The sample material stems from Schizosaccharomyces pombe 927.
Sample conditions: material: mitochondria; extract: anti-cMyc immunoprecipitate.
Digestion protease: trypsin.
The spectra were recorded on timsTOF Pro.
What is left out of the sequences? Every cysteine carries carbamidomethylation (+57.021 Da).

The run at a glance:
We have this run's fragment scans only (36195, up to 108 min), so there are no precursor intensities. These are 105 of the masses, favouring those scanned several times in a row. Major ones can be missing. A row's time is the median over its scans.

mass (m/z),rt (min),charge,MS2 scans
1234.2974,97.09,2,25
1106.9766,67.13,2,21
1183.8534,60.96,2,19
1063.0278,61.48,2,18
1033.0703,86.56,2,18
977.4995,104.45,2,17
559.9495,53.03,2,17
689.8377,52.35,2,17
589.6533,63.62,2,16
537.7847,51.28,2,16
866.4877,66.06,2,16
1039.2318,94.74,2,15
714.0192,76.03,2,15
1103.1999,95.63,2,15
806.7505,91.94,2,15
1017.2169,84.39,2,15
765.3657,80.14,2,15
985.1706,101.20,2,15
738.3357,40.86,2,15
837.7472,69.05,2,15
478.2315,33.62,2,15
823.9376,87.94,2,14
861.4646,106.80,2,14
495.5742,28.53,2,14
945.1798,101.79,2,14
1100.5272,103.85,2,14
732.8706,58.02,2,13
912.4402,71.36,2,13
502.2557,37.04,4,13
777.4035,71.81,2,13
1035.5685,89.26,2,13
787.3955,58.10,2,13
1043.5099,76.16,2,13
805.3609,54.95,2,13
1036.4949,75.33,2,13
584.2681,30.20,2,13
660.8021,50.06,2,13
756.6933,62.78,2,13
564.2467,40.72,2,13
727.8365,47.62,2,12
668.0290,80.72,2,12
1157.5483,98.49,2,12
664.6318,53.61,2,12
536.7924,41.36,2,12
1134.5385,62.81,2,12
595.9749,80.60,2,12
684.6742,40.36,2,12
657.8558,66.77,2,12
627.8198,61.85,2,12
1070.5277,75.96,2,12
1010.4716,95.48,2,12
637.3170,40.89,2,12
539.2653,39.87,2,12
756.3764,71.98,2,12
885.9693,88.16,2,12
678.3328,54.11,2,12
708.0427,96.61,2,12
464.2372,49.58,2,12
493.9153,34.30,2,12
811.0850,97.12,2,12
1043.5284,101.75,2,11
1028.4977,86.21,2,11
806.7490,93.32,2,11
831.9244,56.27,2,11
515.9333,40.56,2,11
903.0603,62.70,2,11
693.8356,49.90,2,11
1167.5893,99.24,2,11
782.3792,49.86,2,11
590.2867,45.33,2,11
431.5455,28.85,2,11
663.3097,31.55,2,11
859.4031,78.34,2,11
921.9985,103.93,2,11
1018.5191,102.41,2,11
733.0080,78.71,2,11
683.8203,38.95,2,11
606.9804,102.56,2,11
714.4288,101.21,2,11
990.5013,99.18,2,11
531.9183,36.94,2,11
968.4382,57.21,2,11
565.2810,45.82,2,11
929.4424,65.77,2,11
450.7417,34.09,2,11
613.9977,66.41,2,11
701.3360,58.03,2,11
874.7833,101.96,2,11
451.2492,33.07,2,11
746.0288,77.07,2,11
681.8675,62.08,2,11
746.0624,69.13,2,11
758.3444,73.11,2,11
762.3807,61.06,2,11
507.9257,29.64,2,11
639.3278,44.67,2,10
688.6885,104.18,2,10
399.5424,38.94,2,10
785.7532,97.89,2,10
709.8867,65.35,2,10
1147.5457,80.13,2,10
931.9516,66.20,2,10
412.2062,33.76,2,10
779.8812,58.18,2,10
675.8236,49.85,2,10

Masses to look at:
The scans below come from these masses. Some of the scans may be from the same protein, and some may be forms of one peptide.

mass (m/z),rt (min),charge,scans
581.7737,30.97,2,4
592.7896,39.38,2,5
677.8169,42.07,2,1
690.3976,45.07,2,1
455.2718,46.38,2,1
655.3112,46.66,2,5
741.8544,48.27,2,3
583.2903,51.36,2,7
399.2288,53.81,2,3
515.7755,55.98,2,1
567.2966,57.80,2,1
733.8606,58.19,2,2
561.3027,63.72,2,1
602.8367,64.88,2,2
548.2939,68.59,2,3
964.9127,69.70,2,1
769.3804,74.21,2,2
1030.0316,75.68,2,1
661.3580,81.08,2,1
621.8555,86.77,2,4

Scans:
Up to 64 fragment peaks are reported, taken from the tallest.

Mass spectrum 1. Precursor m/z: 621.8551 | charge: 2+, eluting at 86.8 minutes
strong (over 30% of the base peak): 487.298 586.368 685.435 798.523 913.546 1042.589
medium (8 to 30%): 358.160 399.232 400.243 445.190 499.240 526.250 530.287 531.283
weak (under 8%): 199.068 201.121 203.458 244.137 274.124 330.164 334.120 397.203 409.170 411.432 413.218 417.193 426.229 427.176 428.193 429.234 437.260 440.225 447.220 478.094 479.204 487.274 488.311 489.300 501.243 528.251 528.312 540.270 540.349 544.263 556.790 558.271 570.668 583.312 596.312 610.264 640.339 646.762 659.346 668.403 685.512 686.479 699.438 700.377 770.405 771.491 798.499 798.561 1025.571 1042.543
Shortlist: {"SIEDLVVALQR": "99%"}
Peak assignments: 201.121 b2; 330.164 b3; 358.160 internal IED; 399.232 y3-NH3; 427.176 b4-H2O; 445.190 b4; 487.298 y4; 540.270 b5-H2O; 558.271 b5; 586.368 y5; 668.403 y6-NH3; 685.435 y6; 798.523 y7; 913.546 y8; 1025.571 y9-NH3; 1042.589 y9

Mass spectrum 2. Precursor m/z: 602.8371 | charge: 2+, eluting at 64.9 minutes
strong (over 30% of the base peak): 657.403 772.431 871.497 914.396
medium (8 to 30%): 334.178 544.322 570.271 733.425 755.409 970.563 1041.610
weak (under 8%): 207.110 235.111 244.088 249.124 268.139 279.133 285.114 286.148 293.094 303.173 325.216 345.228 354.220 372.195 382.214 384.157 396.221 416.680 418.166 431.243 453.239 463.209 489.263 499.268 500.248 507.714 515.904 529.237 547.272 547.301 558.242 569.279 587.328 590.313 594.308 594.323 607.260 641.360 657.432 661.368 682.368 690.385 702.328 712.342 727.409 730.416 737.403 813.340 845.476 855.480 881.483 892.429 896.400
Shortlist: {"YAVVDILQQR": "99%"}
Peak assignments: 207.110 a2; 235.111 b2; 286.148 y2-NH3; 303.173 y2; 334.178 b3; 431.243 y3; 544.322 y4; 594.323 p-NH3++; 657.403 y5; 661.368 b6; 755.409 y6-NH3; 772.431 y6; 871.497 y7; 970.563 y8; 1041.610 y9

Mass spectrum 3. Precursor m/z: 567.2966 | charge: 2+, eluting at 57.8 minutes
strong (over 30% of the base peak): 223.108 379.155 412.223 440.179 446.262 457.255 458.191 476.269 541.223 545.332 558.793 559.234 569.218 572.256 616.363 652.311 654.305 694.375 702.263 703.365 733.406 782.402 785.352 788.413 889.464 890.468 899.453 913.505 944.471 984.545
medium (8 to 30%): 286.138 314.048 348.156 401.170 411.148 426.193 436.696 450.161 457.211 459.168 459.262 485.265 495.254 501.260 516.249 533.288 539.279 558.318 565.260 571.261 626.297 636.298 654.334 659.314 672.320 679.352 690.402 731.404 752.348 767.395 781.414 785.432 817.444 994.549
Shortlist: {"MLTGDAVDIAK": "99%"}
Peak assignments: 286.138 internal DAV; 401.170 internal DAVD; 446.262 y4; 545.332 y5; 558.793 p-NH3++; 571.261 b6-H2O; 616.363 y6; 731.404 y7; 785.352 b8-H2O; 788.413 y8; 889.464 y9; 890.468 y9 M+1; 984.545 y10-H2O

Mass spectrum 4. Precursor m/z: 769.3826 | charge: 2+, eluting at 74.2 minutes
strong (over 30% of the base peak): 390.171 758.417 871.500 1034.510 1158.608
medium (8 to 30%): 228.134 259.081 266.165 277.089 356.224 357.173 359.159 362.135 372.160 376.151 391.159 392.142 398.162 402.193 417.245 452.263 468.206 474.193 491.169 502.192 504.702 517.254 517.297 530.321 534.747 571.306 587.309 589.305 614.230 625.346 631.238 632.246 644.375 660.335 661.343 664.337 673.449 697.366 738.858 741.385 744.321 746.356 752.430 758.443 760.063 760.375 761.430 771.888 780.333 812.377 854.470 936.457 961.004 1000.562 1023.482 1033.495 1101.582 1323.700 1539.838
Shortlist: {"ESYGTEINNLLER": "99%"}
Peak assignments: 357.173 internal EIN; 362.135 b3-H2O; 417.245 y3; 530.321 y4; 571.306 y10-NH3++; 644.375 y5; 661.343 y11++; 741.385 y6-NH3; 758.417 y6; 760.375 p-H2O++; 780.333 b7; 854.470 y7-NH3; 871.500 y7; 1101.582 y9; 1158.608 y10

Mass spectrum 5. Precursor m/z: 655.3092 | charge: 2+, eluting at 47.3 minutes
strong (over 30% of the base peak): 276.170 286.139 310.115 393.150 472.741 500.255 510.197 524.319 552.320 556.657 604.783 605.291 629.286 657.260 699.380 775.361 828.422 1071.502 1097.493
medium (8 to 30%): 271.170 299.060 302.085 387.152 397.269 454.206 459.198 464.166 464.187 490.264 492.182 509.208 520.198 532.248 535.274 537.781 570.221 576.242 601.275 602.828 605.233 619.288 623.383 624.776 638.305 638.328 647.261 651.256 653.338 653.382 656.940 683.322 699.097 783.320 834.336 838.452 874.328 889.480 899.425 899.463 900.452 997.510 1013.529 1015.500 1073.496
Shortlist: {"THGDAEFLYTR": "99%"}
Peak assignments: 276.170 y2; 310.115 internal HGD; 393.150 b4-H2O; 464.187 b5-H2O; 552.320 y4; 604.783 y10++; 699.380 y5; 828.422 y6; 899.463 y7; 1071.502 y9

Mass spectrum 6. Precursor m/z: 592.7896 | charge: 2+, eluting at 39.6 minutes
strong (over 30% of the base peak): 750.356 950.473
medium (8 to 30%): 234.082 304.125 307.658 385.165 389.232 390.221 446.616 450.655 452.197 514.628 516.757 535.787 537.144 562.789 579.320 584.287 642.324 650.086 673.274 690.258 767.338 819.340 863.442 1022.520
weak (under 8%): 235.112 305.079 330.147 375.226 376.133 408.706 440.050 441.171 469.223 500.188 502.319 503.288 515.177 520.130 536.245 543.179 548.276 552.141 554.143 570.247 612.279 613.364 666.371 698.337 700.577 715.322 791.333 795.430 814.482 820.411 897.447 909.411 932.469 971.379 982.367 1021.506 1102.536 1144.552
Shortlist: {"YASICSQTVR": "99%"}
Peak assignments: 235.112 b2; 304.125 b3-H2O; 503.288 y4; 584.287 p-NH3++; 750.356 y6; 863.442 y7; 932.469 y8-H2O; 950.473 y8; 1021.506 y9

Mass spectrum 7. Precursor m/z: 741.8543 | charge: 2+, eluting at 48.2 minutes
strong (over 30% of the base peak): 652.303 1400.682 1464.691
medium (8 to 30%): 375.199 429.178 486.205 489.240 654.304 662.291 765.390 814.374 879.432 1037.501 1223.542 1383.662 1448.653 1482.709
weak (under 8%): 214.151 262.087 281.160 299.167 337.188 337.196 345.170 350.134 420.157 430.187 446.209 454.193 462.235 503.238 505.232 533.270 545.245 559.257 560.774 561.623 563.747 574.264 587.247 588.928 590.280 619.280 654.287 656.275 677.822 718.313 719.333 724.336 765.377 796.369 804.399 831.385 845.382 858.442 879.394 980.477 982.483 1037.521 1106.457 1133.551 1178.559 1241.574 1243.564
Shortlist: {"QLGM[Oxidation]GTNIYNAER": "99%"}
Peak assignments: 214.151 a2; 262.087 internal GM[Oxidation]G; 281.160 b3-H2O; 299.167 b3; 375.199 y3; 420.157 internal M[Oxidation]GTN; 429.178 b4-NH3; 446.209 b4; 462.235 internal IYNA; 486.205 b5-NH3; 489.240 y4; 587.247 b6-NH3; 652.303 y5; 677.822 y12++; 718.313 b7; 765.390 y6; 814.374 b8-NH3; 879.432 y7; 980.477 y8; 1037.501 y9; 1223.542 y11-H2O; 1241.574 y11

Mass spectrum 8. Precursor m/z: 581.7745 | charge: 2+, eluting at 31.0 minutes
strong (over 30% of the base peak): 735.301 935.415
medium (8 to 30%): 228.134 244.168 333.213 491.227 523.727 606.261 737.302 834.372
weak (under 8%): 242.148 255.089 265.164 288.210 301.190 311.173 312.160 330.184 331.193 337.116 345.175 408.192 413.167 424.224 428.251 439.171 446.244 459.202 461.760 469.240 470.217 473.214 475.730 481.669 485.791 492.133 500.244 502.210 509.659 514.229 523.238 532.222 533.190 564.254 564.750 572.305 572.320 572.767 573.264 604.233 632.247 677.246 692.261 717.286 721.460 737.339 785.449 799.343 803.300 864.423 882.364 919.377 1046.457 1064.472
Shortlist: {"VQTVEDCSPK": "99%"}
Peak assignments: 228.134 b2; 244.168 y2; 301.190 a3; 311.173 b3-H2O; 312.160 b3-NH3; 331.193 y3; 428.251 b4; 459.202 y8-H2O++; 473.214 y4-H2O; 491.227 y4; 523.238 y9-H2O++; 523.727 y9-NH3++; 572.767 p-H2O++; 573.264 p-NH3++; 606.261 y5; 717.286 y6-H2O; 735.301 y6; 834.372 y7; 919.377 b8; 935.415 y8; 1046.457 y9-NH3

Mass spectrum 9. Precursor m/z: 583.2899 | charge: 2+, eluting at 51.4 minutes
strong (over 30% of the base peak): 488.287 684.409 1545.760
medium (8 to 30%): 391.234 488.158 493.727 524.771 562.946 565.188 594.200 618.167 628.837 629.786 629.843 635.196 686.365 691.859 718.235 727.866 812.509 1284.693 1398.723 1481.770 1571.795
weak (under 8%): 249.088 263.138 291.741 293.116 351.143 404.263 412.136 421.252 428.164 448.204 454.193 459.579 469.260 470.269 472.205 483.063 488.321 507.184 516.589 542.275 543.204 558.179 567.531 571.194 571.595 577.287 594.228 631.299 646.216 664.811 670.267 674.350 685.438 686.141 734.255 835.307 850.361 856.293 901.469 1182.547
Shortlist: not identified

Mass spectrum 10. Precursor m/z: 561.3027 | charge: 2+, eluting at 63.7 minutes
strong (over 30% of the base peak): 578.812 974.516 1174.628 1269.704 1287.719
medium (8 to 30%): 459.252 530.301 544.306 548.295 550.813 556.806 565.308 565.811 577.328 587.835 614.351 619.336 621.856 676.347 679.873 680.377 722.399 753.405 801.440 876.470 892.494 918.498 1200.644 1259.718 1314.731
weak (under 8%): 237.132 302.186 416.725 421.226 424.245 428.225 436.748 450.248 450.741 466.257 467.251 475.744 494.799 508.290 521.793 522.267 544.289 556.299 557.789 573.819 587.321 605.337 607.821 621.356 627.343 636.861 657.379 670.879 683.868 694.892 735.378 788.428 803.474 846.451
Shortlist: no confident match

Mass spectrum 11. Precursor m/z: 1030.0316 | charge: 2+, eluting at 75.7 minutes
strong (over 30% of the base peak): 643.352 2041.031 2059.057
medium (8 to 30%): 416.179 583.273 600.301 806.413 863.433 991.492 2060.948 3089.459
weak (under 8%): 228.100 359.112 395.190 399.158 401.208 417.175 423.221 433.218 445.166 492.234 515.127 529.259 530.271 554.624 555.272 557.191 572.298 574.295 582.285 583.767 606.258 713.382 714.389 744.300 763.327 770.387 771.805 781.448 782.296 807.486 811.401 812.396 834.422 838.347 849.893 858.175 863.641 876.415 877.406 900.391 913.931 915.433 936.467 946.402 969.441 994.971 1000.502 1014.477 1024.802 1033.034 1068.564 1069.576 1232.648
Shortlist: {"QSAEIAINQLQGYPLGNSR": "99%"}
Peak assignments: 399.158 b4-NH3; 416.179 b4; 433.218 y4; 529.259 b5; 582.285 b6-H2O; 583.273 b6-NH3; 600.301 b6; 643.352 y6; 713.382 b7; 806.413 y7; 863.433 y8; 991.492 y9; 1068.564 b10; 1232.648 y11; 2059.057 p

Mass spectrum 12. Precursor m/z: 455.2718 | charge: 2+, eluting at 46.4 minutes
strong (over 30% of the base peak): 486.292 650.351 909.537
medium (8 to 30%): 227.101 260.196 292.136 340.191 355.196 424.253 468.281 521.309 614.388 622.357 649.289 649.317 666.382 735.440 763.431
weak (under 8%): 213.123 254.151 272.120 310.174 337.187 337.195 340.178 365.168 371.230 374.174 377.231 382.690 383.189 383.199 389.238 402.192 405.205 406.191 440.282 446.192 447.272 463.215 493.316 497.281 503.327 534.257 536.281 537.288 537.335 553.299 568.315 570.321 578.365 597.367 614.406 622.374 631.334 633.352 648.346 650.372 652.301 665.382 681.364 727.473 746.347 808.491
Shortlist: {"[Gln->pyro-Glu]-QALKPEIK": "99%"}
Peak assignments: 227.101 internal PE; 260.196 y2; 337.187 internal KPE-H2O; 355.196 internal KPE; 371.230 y3-H2O; 389.238 y3; 424.253 b4; 468.281 y4-H2O; 486.292 y4; 493.316 a5; 521.309 b5; 597.367 y5-NH3; 614.388 y5; 622.357 a6; 650.351 b6; 727.473 y6; 735.440 a7; 763.431 b7; 909.537 p
Probably mixed in: YPWGDGSK [z=2] - 406.191 y4; 463.215 y5; 649.289 y6; 746.347 y7

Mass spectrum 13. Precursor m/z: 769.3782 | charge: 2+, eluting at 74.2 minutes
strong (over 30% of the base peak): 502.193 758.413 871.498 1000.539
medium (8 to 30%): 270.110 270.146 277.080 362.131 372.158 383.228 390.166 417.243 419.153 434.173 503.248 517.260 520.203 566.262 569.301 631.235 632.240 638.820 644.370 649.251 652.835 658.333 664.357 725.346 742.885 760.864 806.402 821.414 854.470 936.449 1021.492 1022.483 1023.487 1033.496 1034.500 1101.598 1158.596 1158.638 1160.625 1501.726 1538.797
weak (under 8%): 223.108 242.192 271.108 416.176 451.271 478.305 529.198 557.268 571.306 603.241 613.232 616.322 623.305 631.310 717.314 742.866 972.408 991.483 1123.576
The same precursor as scan 4 and at about the same time. Shared peaks include scan 4's y3, y5, y6, y7, y9 and y10.
Shortlist: {"ESYGTEINNLLER": "99%"}
Peak assignments: 362.131 b3-H2O; 417.243 y3; 419.153 b4-H2O; 520.203 b5-H2O; 644.370 y5; 649.251 b6-H2O; 758.413 y6; 760.864 p-NH3++; 854.470 y7-NH3; 871.498 y7; 1000.539 y8; 1101.598 y9; 1158.596 y10
Probably mixed in: EM[Oxidation]LLPDGTPDYLR [z=2] - 390.166 b3; 503.248 b4; 821.414 y7; 1033.496 y9

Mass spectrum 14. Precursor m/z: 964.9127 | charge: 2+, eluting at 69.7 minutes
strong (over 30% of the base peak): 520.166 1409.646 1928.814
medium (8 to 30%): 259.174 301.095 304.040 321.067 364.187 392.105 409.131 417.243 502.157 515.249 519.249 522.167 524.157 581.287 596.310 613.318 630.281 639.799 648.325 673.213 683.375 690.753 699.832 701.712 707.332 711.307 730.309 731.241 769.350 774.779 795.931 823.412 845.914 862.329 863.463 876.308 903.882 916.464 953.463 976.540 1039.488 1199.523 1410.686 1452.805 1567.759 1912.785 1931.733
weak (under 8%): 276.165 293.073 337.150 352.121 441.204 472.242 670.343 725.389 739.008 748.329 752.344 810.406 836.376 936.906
Shortlist: {"CCAQPICSECFVEIR": "99%"}
Peak assignments: 293.073 a2; 321.067 b2; 392.105 b3; 417.243 y3; 502.157 b4-H2O; 520.166 b4; 730.309 b6; 769.350 y12++; 823.412 y6; 1039.488 y8; 1199.523 y9; 1409.646 y11; 1928.814 p

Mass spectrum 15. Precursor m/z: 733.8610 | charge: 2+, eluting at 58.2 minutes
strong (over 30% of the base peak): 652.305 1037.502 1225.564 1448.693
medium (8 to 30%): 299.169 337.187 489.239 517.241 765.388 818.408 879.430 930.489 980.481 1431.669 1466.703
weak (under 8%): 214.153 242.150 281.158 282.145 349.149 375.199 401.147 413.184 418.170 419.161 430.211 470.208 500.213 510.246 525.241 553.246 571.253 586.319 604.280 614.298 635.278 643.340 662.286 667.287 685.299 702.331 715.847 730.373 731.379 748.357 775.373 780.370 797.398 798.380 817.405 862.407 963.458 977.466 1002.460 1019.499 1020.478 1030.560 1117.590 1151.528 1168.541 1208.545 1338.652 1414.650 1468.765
Against scan 7, the neutral mass is about 15.99 Da lighter. Shared peaks include scan 7's b3, y3, y4, y5, y6, y7, y8 and y9. Moved by the same mass: that scan's b4 to 430.211, y11 to 1225.564.
Shortlist: {"QLGMGTNIYNAER": "99%"}
Peak assignments: 214.153 a2; 242.150 b2; 281.158 b3-H2O; 282.145 b3-NH3; 299.169 b3; 375.199 y3; 413.184 b4-NH3; 430.211 b4; 470.208 b5-NH3; 489.239 y4; 510.246 y9-H2O++; 571.253 b6-NH3; 604.280 y11-H2O++; 635.278 y5-NH3; 652.305 y5; 685.299 b7-NH3; 748.357 y6-NH3; 765.388 y6; 797.398 b8-H2O; 798.380 b8-NH3; 862.407 y7-NH3; 879.430 y7; 963.458 y8-NH3; 980.481 y8; 1019.499 y9-H2O; 1020.478 y9-NH3; 1037.502 y9; 1168.541 y10; 1208.545 y11-NH3; 1225.564 y11; 1338.652 y12; 1466.703 p
Probably mixed in: SNFSVISSGPDVQK [z=2] - 349.149 b3; 586.319 y5; 643.340 y6; 730.373 y7; 817.405 y8; 930.489 y9

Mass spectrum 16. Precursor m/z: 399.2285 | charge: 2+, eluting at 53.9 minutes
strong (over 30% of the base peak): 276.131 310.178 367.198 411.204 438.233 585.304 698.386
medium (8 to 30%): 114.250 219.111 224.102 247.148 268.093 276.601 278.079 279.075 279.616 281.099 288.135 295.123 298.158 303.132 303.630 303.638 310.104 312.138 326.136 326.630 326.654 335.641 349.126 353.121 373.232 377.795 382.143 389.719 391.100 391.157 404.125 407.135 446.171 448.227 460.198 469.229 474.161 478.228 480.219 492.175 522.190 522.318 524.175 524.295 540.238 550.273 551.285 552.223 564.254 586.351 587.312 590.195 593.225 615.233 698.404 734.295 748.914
Shortlist: {"VLFAGYK": "99%"}
Peak assignments: 310.178 y2; 367.198 y3; 438.233 y4; 585.304 y5; 698.386 y6

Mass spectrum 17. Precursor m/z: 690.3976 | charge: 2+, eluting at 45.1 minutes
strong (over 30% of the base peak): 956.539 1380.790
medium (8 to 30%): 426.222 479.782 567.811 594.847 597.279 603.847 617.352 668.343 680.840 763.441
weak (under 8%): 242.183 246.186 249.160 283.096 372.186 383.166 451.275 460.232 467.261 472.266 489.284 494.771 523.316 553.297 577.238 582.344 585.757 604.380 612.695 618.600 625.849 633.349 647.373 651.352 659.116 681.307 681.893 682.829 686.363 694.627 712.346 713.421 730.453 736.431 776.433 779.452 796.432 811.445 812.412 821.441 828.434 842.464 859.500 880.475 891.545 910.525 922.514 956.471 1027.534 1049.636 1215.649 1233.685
Compared with scan 12, the neutral mass is about 470.25 Da heavier. Recurring here: that scan's b7. Shifted by that mass: that scan's y2 to 730.453 (y6 here), y3 to 859.500 (y7 here), y4 to 956.539 (y8 here).
Shortlist: {"[Gln->pyro-Glu]-QALKPEIKNEVK": "99%"}
Peak assignments: 494.771 b9-NH3++; 567.811 b10++; 617.352 y5; 681.893 p-NH3++; 713.421 y6-NH3; 730.453 y6; 763.441 b7; 842.464 y7-NH3; 859.500 y7; 891.545 b8; 956.539 y8; 1233.685 b11

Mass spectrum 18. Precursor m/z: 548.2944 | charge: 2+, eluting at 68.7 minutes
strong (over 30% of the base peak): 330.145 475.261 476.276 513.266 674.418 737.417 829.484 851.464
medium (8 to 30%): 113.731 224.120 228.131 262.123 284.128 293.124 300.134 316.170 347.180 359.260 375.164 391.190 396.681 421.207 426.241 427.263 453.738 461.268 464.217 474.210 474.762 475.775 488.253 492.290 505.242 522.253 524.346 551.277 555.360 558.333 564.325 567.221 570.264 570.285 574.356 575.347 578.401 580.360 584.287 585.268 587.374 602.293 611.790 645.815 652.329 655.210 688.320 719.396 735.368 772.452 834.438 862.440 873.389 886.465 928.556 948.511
Shortlist: {"FPNYLNLSK": "99%"}
Peak assignments: 375.164 internal PNY; 426.241 y7++; 461.268 y4; 474.762 y8++; 488.253 internal PNYL; 505.242 internal NYLN; 574.356 y5; 602.293 internal PNYLN; 719.396 y6-H2O; 737.417 y6; 834.438 y7-NH3; 851.464 y7; 862.440 b7; 948.511 y8

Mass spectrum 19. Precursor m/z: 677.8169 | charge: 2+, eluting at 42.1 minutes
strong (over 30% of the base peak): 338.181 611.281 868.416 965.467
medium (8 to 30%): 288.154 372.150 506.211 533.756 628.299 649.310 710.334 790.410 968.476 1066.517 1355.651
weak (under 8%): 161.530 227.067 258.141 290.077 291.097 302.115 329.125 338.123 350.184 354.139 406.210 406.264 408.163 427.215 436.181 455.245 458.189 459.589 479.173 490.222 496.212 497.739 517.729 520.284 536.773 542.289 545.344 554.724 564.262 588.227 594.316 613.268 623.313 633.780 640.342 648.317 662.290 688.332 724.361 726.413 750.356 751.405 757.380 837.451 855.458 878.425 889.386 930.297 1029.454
Shortlist: {"SNSTPGSISADYR": "99%"}
Peak assignments: 288.154 internal SIS; 338.181 y2; 372.150 b4-H2O; 436.181 y3-NH3; 533.756 y10++; 611.281 y5; 724.361 y6; 868.416 y8; 965.467 y9; 1066.517 y10

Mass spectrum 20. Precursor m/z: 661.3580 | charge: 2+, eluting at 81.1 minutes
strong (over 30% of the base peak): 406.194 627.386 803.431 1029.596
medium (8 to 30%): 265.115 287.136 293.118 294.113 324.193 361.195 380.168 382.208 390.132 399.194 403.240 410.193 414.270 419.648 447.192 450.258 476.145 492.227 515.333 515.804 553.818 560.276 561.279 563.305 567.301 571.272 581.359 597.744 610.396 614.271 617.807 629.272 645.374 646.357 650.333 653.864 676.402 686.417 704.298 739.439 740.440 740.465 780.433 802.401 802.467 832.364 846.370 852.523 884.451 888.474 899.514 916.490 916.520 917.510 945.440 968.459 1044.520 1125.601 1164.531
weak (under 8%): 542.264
Shortlist: {"YELIELM[Oxidation]GLPK": "90%"}
Peak assignments: 265.115 a2; 293.118 b2; 406.194 b3; 414.270 y4; 447.192 internal ELM[Oxidation]G; 450.258 y8-NH3++; 803.431 y7; 916.520 y8; 1029.596 y9

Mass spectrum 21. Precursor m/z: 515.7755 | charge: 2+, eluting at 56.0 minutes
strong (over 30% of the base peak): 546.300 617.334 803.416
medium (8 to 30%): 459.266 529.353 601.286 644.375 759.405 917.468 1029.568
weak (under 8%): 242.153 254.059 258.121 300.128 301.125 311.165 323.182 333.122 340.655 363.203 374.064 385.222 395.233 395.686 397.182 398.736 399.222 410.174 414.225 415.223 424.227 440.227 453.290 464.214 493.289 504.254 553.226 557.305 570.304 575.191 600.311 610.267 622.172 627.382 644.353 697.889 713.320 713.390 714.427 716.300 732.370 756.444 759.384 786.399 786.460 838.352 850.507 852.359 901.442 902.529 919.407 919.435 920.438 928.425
Shortlist: {"LNWASGGGLR": "99%"}
Peak assignments: 385.222 y4-NH3; 397.182 b3-NH3; 459.266 y5; 546.300 y6; 600.311 y7-NH3; 617.334 y7; 786.399 y8-NH3; 803.416 y8; 917.468 y9

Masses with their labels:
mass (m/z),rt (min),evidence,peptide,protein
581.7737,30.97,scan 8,VQTVEDCSPK,rpb11
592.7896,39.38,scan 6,YASICSQTVR,atp15
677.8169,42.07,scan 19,SNSTPGSISADYR,sip5
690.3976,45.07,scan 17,[Gln->pyro-Glu]-QALKPEIKNEVK,atp15
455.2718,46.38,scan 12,[Gln->pyro-Glu]-QALKPEIK,atp15
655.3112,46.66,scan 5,THGDAEFLYTR,atp15
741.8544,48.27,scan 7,QLGM[Oxidation]GTNIYNAER,pma1
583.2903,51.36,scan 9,not assigned,-
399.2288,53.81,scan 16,VLFAGYK,rpb11
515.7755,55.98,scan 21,LNWASGGGLR,SPBC23E6.01c
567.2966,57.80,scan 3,MLTGDAVDIAK,pma1
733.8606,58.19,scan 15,QLGMGTNIYNAER,pma1
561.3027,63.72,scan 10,not assigned,-
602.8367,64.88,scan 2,YAVVDILQQR,pma1 (or a close relative)
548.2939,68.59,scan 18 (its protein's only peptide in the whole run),FPNYLNLSK,mrpl16 (rests on one peptide)
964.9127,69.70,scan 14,CCAQPICSECFVEIR,sip5
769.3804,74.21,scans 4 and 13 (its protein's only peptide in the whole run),ESYGTEINNLLER,rga3 (rests on one peptide)
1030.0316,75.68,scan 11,QSAEIAINQLQGYPLGNSR,SPBC23E6.01c
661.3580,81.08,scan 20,YELIELM[Oxidation]GLPK,rpb11
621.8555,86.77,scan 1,SIEDLVVALQR,pma1

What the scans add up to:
- Scans 1, 2, 3, 7 and 15: 4 peptides of Plasma membrane ATPase 1 (pma1, P09627). These scans cover residues 554-564, 569-581, 614-623 and 899-909 of its 919 residues. 1 of the peptides could also come from a close relative.
- Scans 5, 6, 12 and 17: 4 peptides of Putative ATP synthase subunit epsilon, mitochondrial (atp15, P87316). These scans cover residues 14-46 of its 67 residues.
- Scans 8, 16 and 20: 3 peptides of DNA-directed RNA polymerase II subunit RPB11 (rpb11, P87123). These scans cover residues 7-17, 55-61 and 74-83 of its 123 residues.
- Scans 11 and 21: 2 peptides of Uncharacterized RNA-binding protein C23E6.01c (SPBC23E6.01c, O60176). These scans cover residues 167-176 and 349-367 of its 473 residues.
- Scans 14 and 19: 2 peptides of Protein sip5 (sip5, O74775). These scans cover residues 125-137 and 167-181 of its 554 residues.